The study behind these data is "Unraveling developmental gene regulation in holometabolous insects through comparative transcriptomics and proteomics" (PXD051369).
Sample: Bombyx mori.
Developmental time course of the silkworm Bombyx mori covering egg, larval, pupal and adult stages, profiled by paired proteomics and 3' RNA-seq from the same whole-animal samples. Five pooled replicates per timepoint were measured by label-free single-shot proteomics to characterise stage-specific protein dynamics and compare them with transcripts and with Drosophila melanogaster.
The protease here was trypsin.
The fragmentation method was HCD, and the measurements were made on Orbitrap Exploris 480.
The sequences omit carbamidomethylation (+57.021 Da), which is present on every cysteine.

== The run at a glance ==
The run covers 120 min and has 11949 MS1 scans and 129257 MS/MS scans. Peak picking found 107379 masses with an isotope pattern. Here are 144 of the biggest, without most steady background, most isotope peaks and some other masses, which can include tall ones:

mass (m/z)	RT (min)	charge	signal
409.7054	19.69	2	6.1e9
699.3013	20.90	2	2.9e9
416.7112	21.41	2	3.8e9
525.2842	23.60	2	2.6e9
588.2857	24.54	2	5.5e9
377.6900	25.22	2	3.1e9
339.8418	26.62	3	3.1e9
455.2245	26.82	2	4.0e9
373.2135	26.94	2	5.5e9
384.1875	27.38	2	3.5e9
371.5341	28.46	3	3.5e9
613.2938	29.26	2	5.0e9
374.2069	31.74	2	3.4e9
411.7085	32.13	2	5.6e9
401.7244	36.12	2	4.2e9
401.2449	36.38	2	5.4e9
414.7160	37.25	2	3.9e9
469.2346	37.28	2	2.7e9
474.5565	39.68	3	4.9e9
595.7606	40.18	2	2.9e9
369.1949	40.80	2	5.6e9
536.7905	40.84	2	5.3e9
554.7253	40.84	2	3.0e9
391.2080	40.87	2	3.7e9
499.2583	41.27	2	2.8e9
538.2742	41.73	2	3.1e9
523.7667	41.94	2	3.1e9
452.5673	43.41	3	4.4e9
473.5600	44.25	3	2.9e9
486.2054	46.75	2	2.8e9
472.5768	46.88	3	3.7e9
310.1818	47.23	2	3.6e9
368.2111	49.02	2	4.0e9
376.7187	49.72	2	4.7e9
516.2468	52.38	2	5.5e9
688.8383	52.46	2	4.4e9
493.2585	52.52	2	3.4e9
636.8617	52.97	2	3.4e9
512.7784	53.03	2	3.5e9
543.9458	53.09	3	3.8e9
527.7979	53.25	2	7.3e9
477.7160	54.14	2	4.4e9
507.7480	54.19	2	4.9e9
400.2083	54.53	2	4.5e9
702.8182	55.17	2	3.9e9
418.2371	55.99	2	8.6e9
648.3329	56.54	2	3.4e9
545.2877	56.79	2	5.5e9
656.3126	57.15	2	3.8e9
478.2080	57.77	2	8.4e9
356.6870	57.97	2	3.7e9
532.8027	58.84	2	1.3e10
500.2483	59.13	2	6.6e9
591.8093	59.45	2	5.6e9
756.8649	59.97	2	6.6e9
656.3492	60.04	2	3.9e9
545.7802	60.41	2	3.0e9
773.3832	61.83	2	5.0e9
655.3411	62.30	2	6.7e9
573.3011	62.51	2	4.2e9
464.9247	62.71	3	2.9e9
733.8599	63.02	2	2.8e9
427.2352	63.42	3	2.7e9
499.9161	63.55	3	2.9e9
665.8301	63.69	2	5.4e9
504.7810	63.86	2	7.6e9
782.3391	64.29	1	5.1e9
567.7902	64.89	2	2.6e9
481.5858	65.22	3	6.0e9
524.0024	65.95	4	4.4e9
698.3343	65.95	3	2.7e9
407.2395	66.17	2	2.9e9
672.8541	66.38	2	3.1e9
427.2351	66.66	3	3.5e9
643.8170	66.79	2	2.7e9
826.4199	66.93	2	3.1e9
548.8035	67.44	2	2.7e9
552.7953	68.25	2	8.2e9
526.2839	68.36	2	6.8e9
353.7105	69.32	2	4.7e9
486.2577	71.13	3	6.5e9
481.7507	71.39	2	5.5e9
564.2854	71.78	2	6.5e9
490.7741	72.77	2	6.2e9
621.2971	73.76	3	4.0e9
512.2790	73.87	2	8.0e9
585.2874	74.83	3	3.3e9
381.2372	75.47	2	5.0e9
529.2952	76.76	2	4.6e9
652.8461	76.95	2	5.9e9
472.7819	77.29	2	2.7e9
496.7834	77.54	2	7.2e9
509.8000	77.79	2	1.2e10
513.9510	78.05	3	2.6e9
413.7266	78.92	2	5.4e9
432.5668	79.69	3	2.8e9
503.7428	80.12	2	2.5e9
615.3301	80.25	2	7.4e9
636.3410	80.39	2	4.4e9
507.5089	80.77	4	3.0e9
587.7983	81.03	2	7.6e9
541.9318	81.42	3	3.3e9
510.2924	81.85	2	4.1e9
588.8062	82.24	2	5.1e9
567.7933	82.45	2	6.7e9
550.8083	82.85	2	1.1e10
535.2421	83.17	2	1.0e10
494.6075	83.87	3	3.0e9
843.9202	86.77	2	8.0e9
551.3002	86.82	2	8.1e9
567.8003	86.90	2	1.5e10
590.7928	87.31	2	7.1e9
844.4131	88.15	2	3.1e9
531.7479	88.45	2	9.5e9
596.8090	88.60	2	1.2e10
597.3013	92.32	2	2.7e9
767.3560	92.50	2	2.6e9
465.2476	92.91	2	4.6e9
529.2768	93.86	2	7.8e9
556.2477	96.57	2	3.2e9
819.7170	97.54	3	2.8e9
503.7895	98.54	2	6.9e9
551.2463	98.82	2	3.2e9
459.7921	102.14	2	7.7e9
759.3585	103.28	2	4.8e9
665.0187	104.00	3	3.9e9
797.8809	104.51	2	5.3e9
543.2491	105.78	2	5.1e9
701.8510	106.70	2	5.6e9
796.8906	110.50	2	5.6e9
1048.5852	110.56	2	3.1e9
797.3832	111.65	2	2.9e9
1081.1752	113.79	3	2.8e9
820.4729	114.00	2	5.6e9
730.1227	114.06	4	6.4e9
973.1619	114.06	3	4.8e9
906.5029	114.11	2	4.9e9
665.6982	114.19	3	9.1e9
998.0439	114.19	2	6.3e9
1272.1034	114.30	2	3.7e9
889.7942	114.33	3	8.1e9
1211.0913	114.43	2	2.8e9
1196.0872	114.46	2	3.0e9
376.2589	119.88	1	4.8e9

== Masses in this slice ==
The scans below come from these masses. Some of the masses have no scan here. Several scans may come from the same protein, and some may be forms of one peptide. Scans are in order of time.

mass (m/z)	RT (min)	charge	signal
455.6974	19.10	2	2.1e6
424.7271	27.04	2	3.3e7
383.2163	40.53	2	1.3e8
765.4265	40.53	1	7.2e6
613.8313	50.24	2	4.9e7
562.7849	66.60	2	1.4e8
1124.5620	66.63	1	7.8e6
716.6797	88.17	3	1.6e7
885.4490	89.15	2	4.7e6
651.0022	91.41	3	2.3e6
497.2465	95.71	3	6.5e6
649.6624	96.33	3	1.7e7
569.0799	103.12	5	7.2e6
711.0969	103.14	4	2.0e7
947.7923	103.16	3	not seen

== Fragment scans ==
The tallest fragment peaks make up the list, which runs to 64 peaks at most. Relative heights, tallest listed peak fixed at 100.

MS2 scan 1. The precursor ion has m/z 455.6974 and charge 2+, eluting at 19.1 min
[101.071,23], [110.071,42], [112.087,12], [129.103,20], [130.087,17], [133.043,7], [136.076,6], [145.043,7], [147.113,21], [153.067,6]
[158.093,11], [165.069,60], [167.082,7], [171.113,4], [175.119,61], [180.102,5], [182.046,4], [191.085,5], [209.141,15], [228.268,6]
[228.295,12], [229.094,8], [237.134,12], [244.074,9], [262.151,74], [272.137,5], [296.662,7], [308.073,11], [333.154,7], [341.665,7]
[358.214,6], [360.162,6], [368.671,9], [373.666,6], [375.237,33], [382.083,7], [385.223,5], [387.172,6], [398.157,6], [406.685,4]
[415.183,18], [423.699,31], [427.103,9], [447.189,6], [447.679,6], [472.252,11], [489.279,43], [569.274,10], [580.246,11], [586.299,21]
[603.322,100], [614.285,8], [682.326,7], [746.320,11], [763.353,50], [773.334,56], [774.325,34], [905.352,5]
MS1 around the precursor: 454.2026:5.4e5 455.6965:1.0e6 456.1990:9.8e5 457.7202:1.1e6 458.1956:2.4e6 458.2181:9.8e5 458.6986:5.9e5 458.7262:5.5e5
Proposed peptides:
- M[Oxidation]CNNLSR | 99%
Source protein: Phenoloxidase subunit 1 (Q27451)
Annotated peaks: 112.087 is immonium R-NH3, 133.043 is immonium C(cam), 158.093 is y1-NH3, 175.119 is y1, 229.094 is int NN, 244.074 is b2-CH4SO, 262.151 is y2, 308.073 is b2, 373.666 is y6-NH3++, 375.237 is y3, 423.699 is precursor-CH4SO++, 447.189 is precursor-NH3++, 472.252 is y4-NH3, 489.279 is y4, 586.299 is y5-NH3, 603.322 is y5, 746.320 is y6-NH3, 763.353 is y6

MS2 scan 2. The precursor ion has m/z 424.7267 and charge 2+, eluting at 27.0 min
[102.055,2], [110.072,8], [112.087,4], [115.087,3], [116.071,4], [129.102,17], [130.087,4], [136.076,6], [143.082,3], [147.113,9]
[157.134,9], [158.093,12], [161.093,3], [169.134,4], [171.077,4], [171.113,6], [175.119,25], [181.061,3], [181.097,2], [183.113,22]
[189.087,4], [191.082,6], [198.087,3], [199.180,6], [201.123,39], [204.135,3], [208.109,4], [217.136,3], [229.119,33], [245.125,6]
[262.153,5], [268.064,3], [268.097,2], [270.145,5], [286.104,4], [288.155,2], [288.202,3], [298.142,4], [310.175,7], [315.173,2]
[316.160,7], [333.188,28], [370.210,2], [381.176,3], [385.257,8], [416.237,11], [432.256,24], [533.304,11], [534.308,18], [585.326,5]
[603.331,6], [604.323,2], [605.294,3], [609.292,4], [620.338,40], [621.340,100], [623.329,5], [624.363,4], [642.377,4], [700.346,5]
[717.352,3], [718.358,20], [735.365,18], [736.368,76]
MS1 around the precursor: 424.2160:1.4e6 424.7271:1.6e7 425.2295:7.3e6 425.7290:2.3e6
Proposed peptides:
- LDSTVASR | 99%
Source protein: Phenoloxidase subunit 1 (Q27451)
Annotated peaks: 112.087 is immonium R-NH3, 158.093 is y1-NH3, 175.119 is y1, 201.123 is a2, 229.119 is b2, 245.125 is y2-NH3, 262.153 is y2, 288.155 is a3, 298.142 is b3-H2O, 316.160 is y3-NH3, 333.188 is y3, 432.256 is y4, 533.304 is y5, 620.338 is y6, 717.352 is y7-H2O, 735.365 is y7

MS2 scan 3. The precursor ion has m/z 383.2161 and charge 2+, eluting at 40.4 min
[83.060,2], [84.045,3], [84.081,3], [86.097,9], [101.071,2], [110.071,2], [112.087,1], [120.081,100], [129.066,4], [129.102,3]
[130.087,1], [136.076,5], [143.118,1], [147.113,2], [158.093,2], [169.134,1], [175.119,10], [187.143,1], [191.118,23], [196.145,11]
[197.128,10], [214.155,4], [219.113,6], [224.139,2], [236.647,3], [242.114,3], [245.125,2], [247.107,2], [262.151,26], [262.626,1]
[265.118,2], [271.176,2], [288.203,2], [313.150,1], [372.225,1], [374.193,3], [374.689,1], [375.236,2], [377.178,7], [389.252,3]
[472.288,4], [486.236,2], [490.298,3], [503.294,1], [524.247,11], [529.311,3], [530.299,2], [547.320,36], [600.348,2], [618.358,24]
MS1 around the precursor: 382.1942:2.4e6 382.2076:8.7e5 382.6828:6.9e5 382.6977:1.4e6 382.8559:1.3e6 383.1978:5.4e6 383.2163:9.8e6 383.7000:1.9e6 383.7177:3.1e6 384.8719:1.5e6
Proposed peptides:
- FAGTTIR | 99%
Source protein: Phenoloxidase subunit 1 (Q27451)
Annotated peaks: 86.097 is immonium L/I, 101.071 is int AG-CO, 112.087 is immonium R-NH3, 120.081 is immonium F, 129.066 is int AG, 158.093 is y1-NH3, 175.119 is y1, 191.118 is a2, 219.113 is b2, 236.647 is y4-H2O++, 271.176 is y2-NH3, 288.203 is y2, 372.225 is y3-NH3, 377.178 is b4, 389.252 is y3, 472.288 is y4-H2O, 490.298 is y4, 529.311 is y5-H2O, 530.299 is y5-NH3, 547.320 is y5, 600.348 is y6-H2O, 618.358 is y6

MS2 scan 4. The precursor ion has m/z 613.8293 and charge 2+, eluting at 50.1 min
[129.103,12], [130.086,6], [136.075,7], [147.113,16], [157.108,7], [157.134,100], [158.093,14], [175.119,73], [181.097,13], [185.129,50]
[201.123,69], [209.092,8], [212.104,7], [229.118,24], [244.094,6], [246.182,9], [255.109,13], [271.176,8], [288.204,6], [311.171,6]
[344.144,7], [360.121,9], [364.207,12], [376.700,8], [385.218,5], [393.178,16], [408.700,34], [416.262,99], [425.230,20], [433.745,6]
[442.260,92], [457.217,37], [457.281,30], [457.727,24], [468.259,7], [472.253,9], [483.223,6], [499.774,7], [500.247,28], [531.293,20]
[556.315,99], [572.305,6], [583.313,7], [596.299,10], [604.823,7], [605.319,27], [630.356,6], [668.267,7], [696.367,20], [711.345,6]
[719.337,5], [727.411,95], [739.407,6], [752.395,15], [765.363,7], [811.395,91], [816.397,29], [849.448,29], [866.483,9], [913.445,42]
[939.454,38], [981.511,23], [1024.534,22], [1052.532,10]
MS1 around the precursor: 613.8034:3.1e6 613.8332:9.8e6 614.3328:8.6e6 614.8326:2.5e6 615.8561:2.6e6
Proposed peptides:
- DLDRPVDQIR | 99%
Source protein: Phenoloxidase subunit 1 (Q27451)
Annotated peaks: 157.108 is y1-H2O, 158.093 is y1-NH3, 175.119 is y1, 201.123 is a2, 229.118 is b2, 244.094 is int DQ, 271.176 is y2-NH3, 288.204 is y2, 344.144 is b3, 364.207 is y6++, 385.218 is int LDR, 416.262 is y3, 433.745 is y7-NH3++, 442.260 is y7++, 468.259 is int DRPV, 472.253 is a4, 483.223 is b4-NH3, 499.774 is y8++, 500.247 is b4, 531.293 is y4, 556.315 is y9++, 604.823 is precursor-H2O++, 605.319 is precursor-NH3++, 630.356 is y5, 696.367 is b6, 727.411 is y6, 811.395 is b7, 866.483 is y7-NH3, 939.454 is b8, 981.511 is y8-NH3, 1052.532 is b9
Likely interfering peptide: AIEPPM[Oxidation]DPNVK (2+), giving 147.113 is y1, 185.129 is b2, 246.182 is y2, 572.305 is y5, 719.337 is y6, 816.397 is y7, 913.445 is y8

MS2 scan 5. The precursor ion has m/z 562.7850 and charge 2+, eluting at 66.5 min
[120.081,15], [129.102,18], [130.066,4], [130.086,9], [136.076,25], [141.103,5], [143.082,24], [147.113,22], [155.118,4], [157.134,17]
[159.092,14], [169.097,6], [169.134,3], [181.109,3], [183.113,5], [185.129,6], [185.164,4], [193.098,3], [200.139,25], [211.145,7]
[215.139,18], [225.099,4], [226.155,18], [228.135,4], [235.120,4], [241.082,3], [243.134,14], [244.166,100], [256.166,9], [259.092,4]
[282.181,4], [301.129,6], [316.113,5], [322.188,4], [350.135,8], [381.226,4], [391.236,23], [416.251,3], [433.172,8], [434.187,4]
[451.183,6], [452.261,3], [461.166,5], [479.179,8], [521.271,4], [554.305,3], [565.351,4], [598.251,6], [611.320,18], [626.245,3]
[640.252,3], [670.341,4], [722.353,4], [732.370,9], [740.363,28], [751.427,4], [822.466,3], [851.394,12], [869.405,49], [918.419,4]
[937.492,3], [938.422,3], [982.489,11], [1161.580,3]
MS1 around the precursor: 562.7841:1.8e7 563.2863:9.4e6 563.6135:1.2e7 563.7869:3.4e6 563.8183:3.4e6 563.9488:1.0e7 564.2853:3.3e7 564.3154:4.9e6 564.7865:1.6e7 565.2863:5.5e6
Proposed peptides:
- AAIEEGYFPK | 99%
Source protein: Phenoloxidase subunit 1 (Q27451)
Annotated peaks: 120.081 is immonium F, 129.102 is y1-H2O, 130.086 is y1-NH3, 136.076 is immonium Y, 143.082 is b2, 147.113 is y1, 157.134 is int AI-CO, 185.129 is int AI, 215.139 is int IE-CO, 226.155 is y2-H2O, 241.082 is int EE-H2O, 243.134 is int IE, 244.166 is y2, 256.166 is b3, 259.092 is int EE, 316.113 is int EEG, 350.135 is int EGY, 391.236 is y3, 479.179 is int EEGY, 611.320 is y5, 722.353 is y6-H2O, 740.363 is y6, 851.394 is y7-H2O, 869.405 is y7, 982.489 is y8

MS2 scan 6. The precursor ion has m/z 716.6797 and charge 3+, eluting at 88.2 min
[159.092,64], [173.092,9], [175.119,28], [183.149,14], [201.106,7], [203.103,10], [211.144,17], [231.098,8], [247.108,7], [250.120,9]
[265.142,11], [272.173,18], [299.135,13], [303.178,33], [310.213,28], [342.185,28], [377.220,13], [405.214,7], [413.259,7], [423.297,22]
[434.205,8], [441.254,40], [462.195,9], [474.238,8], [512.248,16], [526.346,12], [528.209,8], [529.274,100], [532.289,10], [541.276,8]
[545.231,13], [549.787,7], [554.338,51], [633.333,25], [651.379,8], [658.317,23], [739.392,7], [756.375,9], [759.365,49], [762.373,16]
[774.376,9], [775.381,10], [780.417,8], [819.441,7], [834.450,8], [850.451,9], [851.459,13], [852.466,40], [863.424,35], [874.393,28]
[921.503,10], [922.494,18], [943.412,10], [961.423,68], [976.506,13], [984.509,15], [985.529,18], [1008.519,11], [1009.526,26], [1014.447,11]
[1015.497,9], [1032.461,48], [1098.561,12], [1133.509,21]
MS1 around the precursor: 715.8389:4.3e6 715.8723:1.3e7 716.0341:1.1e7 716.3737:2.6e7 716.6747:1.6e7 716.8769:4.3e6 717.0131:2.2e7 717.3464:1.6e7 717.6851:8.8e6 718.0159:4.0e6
Proposed peptides:
- MPIVIPSNYTASDTEPEQR | 99%
Source protein: Phenoloxidase subunit 1 (Q27451)
Annotated peaks: 173.092 is int TA, 175.119 is y1, 183.149 is int PI-CO, 201.106 is a2, 203.103 is int TE-CO, 211.144 is int PI, 231.098 is int TE, 265.142 is y4++, 299.135 is int PSN, 303.178 is y2, 310.213 is int PIV, 342.185 is b3, 413.259 is a4, 423.297 is int PIVI, 441.254 is b4, 512.248 is y4-NH3, 526.346 is a5, 529.274 is y4, 554.338 is b5, 658.317 is y5, 759.365 is y6, 834.450 is b8-H2O, 852.466 is b8, 874.393 is y7, 943.412 is y8-H2O, 961.423 is y8, 1014.447 is y9-H2O, 1032.461 is y9, 1098.561 is b10-H2O, 1133.509 is y10
Likely interfering peptide: FLSHSTTPLWLTETTQQR (3+), giving 633.333 is y5, 762.373 is y6, 774.376 is b7, 863.424 is y7, 976.506 is y8

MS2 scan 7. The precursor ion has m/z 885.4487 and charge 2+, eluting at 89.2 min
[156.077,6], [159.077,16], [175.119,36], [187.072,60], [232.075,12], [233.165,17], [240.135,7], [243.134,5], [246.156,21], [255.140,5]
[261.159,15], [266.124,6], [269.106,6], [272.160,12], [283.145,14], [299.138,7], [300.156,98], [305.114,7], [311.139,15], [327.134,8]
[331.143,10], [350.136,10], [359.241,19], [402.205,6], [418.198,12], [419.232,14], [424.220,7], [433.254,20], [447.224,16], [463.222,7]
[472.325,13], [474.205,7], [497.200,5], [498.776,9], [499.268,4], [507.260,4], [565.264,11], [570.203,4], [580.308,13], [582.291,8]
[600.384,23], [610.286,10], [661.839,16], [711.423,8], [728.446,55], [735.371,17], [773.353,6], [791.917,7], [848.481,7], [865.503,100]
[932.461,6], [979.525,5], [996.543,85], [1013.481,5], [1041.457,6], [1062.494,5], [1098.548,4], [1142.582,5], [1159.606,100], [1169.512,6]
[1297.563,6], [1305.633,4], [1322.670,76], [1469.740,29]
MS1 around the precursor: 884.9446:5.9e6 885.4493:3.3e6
Proposed peptides:
- GELFYYMHQQIIAR picked at isotope +1 | 99%
Source protein: Phenoloxidase subunit 1 (Q27451)
Annotated peaks: 159.077 is a2, 175.119 is y1, 187.072 is b2, 233.165 is int LF-CO, 243.134 is int EL, 246.156 is y2, 261.159 is int LF, 266.124 is int HQ, 269.106 is int MH, 272.160 is a3, 283.145 is int FY-CO, 299.138 is int YY-CO, 300.156 is b3, 311.139 is int FY, 327.134 is int YY, 359.241 is y3, 419.232 is a4, 433.254 is y7++, 447.224 is b4, 472.325 is y4, 474.205 is int FYY, 498.776 is y8++, 580.308 is y9++, 582.291 is a5, 600.384 is y5, 610.286 is b5, 661.839 is y10++, 711.423 is y6-NH3, 728.446 is y6, 735.371 is y11++, 773.353 is b6, 791.917 is y12++, 848.481 is y7-NH3, 865.503 is y7, 979.525 is y8-NH3, 996.543 is y8, 1041.457 is b8, 1142.582 is y9-NH3, 1159.606 is y9, 1169.512 is b9, 1297.563 is b10, 1305.633 is y10-NH3, 1322.670 is y10, 1469.740 is y11

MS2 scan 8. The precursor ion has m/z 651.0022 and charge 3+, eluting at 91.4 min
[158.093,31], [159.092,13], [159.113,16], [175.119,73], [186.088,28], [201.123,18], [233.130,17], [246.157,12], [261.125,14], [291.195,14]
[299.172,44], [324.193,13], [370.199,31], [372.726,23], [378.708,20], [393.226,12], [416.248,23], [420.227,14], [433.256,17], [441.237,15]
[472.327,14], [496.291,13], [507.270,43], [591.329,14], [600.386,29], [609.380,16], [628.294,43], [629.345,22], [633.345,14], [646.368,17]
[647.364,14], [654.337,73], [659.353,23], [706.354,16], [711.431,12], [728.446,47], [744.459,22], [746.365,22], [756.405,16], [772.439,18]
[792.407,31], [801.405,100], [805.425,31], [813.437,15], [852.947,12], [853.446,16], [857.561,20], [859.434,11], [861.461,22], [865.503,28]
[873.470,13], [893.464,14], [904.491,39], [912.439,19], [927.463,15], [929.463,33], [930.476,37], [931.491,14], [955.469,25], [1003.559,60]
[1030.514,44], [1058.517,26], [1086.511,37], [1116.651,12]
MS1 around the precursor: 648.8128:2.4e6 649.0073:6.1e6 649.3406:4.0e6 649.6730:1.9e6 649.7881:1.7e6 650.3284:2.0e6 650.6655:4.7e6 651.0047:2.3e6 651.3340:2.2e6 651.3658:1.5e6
Proposed peptides:
- [Delta:H(2)C(2)]-RGELFYYMHQQIIAR | 45%
Source protein: Phenoloxidase subunit 1 (Q27451), if the peptide is right
Annotated peaks: 158.093 is y1-NH3, 175.119 is y1, 233.130 is b4-NH3++, 246.157 is y2, 433.256 is y7++, 472.327 is y4, 507.270 is int HQQI, 600.386 is y5, 629.345 is b5, 728.446 is y6, 792.407 is b6, 865.503 is y7, 955.469 is b7, 1058.517 is a8, 1086.511 is b8

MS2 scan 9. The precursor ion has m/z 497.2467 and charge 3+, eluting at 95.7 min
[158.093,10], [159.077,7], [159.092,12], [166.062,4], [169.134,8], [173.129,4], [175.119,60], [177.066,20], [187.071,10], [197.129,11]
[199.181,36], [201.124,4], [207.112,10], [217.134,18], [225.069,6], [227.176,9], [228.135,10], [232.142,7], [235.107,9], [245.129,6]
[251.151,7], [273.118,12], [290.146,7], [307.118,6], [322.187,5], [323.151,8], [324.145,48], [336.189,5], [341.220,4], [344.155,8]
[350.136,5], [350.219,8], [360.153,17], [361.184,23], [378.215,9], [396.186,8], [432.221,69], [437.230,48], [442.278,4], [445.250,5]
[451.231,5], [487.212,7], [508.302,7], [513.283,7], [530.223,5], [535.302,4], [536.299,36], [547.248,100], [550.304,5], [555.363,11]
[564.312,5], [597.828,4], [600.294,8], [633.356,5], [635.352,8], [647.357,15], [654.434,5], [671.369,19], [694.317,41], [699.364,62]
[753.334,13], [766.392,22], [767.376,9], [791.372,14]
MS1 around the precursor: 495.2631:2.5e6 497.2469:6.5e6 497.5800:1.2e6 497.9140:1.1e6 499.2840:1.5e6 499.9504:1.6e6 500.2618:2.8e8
Proposed peptides:
- WHLVYPFDAADR | 99%
Source protein: Phenoloxidase subunit 1 (Q27451)
Annotated peaks: 158.093 is y1-NH3, 159.077 is int DA-CO, 159.092 is immonium W, 175.119 is y1, 187.071 is int DA, 217.134 is int PF-CO, 245.129 is int PF, 251.151 is int HL, 273.118 is y2-NH3, 290.146 is y2, 324.145 is b2, 344.155 is y3-NH3, 350.219 is int HLV, 360.153 is int PFD, 361.184 is y3, 396.186 is y7++, 432.221 is y4, 437.230 is b3, 508.302 is a4, 513.283 is int HLVY, 530.223 is y5-NH3, 536.299 is b4, 547.248 is y5, 671.369 is a5, 694.317 is y6, 699.364 is b5, 791.372 is y7

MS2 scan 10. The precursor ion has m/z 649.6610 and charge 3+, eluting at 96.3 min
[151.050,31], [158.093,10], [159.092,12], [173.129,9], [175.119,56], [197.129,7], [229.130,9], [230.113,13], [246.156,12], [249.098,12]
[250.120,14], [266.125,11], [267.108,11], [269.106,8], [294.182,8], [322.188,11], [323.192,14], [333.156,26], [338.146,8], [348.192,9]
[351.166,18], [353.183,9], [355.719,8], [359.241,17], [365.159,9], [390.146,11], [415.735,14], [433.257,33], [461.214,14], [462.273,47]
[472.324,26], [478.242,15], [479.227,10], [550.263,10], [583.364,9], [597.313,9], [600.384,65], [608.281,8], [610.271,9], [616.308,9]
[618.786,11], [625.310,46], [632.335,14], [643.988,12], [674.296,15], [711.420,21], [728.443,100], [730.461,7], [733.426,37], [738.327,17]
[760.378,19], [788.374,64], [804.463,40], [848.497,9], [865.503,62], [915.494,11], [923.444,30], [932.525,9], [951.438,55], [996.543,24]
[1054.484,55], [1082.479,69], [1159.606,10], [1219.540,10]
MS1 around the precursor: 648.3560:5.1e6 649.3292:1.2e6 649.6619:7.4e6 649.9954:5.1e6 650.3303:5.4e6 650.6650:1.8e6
Proposed peptides:
- RGELFYYMHQQIIAR, carrying a sodium ion in place of a proton (+21.982 Da) at an undetermined site | 90%
Source protein: Phenoloxidase subunit 1 (Q27451)
Annotated peaks: 158.093 is y1-NH3, 175.119 is y1, 229.130 is y2-NH3, 246.156 is y2, 266.125 is int HQ, 269.106 is int MH, 359.241 is y3, 365.159 is b3, 433.257 is y7++, 461.214 is b4-NH3, 472.324 is y4, 478.242 is b4, 583.364 is y5-NH3, 597.313 is a5, 600.384 is y5, 608.281 is b5-NH3, 610.271 is b9++, 625.310 is b5, 643.988 is precursor-NH3+++, 674.296 is b10++, 711.420 is y6-NH3, 728.443 is y6, 738.327 is b11++, 760.378 is a6, 788.374 is b6, 865.503 is y7, 923.444 is a7, 951.438 is b7, 996.543 is y8, 1054.484 is a8, 1082.479 is b8, 1159.606 is y9, 1219.540 is b9

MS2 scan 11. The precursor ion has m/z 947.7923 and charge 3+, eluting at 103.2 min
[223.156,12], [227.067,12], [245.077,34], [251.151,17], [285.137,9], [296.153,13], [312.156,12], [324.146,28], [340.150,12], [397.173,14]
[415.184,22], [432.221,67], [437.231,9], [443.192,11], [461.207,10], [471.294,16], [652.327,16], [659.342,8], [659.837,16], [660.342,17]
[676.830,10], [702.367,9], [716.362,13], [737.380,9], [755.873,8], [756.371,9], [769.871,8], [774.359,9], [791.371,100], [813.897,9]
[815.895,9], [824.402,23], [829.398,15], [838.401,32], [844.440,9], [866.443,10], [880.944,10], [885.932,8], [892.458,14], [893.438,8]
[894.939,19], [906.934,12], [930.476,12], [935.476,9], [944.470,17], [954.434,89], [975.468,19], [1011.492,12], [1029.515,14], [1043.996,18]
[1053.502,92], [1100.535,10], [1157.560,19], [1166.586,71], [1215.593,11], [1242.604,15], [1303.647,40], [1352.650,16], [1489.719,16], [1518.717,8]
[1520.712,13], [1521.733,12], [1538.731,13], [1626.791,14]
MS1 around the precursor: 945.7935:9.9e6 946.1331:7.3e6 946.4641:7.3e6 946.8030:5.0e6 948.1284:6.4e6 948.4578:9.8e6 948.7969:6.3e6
Proposed peptides:
- EDIGINLHHWHWHLVYPFDAADR | 99%
Source protein: Phenoloxidase subunit 1 (Q27451)
Annotated peaks: 223.156 is int LH-CO, 227.067 is b2-H2O, 245.077 is b2, 251.151 is int LH, 296.153 is int HW-CO, 324.146 is int HW, 340.150 is b3-H2O, 397.173 is b4-H2O, 415.184 is b4, 432.221 is y4, 437.231 is int WHL, 461.207 is int HHW, 652.327 is y11++, 676.830 is b11++, 737.380 is b7-H2O, 769.871 is b12++, 791.371 is y7, 813.897 is y13++, 829.398 is b13-H2O++, 838.401 is b13++, 866.443 is y21+++, 885.932 is b14-H2O++, 892.458 is b8, 894.939 is b14++, 906.934 is y14++, 935.476 is b15-H2O++, 944.470 is b15++, 954.434 is y8, 975.468 is y15++, 1029.515 is b9, 1043.996 is y16++, 1053.502 is y9, 1100.535 is y17++, 1157.560 is y18++, 1166.586 is y10, 1215.593 is b10, 1242.604 is y20++, 1303.647 is y11, 1352.650 is b11, 1489.719 is y12, 1520.712 is b12-H2O, 1538.731 is b12, 1626.791 is y13

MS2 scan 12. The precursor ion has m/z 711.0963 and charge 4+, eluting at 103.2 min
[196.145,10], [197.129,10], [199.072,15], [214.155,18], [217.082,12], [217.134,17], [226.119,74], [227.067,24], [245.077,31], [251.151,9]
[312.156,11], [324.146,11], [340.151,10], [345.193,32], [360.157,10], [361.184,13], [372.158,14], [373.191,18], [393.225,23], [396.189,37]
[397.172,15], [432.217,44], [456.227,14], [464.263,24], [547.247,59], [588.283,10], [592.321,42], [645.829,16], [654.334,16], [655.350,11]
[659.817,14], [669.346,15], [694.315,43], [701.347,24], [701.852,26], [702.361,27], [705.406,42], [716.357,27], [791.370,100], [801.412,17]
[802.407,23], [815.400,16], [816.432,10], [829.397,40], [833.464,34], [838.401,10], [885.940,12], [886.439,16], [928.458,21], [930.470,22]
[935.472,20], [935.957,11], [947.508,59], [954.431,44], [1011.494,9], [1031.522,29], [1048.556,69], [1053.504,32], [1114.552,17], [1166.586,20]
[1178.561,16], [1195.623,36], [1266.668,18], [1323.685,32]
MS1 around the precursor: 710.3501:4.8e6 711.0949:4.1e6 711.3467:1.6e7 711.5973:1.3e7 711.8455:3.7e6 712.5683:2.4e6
The same neutral mass as scan 11, in a different charge state and at about the same time. Recurring here: scan 11's b2, b13++, y4, y7, y8, y9 and y10.
Proposed peptides:
- EDIGINLHHWHWHLVYPFDAADR | 90%
Source protein: Phenoloxidase subunit 1 (Q27451)
Annotated peaks: 217.082 is a2, 227.067 is b2-H2O, 245.077 is b2, 340.151 is b3-H2O, 360.157 is int PFD, 361.184 is y3, 396.189 is y7++, 397.172 is b4-H2O, 432.217 is y4, 547.247 is y5, 694.315 is y6, 791.370 is y7, 829.397 is b13-H2O++, 838.401 is b13++, 885.940 is b14-H2O++, 886.439 is b14-NH3++, 935.472 is b15-H2O++, 935.957 is b15-NH3++, 954.431 is y8, 1011.494 is b9-H2O, 1053.504 is y9, 1166.586 is y10

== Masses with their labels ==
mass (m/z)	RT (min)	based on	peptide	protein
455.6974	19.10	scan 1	M[Oxidation]CNNLSR	Phenoloxidase subunit 1 (Q27451)
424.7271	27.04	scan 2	LDSTVASR	Phenoloxidase subunit 1 (Q27451)
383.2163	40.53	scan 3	FAGTTIR	Phenoloxidase subunit 1 (Q27451)
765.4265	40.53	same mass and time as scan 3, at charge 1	FAGTTIR	Phenoloxidase subunit 1 (Q27451)
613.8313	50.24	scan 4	DLDRPVDQIR	Phenoloxidase subunit 1 (Q27451)
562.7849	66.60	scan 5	AAIEEGYFPK	Phenoloxidase subunit 1 (Q27451)
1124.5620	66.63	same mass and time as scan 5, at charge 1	AAIEEGYFPK	Phenoloxidase subunit 1 (Q27451)
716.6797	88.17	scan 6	MPIVIPSNYTASDTEPEQR	Phenoloxidase subunit 1 (Q27451)
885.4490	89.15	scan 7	GELFYYMHQQIIAR picked at isotope +1	Phenoloxidase subunit 1 (Q27451)
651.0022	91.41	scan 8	[Delta:H(2)C(2)]-RGELFYYMHQQIIAR (only a guess)	Phenoloxidase subunit 1 (Q27451), if the peptide is right
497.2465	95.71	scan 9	WHLVYPFDAADR	Phenoloxidase subunit 1 (Q27451)
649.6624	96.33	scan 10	RGELFYYMHQQIIAR, carrying a sodium ion in place of a proton (+21.982 Da) at an undetermined site	Phenoloxidase subunit 1 (Q27451)
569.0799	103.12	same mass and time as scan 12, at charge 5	EDIGINLHHWHWHLVYPFDAADR	Phenoloxidase subunit 1 (Q27451)
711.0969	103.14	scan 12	EDIGINLHHWHWHLVYPFDAADR	Phenoloxidase subunit 1 (Q27451)
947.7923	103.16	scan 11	EDIGINLHHWHWHLVYPFDAADR	Phenoloxidase subunit 1 (Q27451)

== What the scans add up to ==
- Scans 1, 2, 3, 4, 5, 6, 7, 9, 10, 11 and 12: 10 peptides of Phenoloxidase subunit 1 (Q27451). These scans cover residues 177-195, 201-223, 231-245, 251-257, 266-283 and 289-305 of its 685 residues. Scan 8 may belong here too.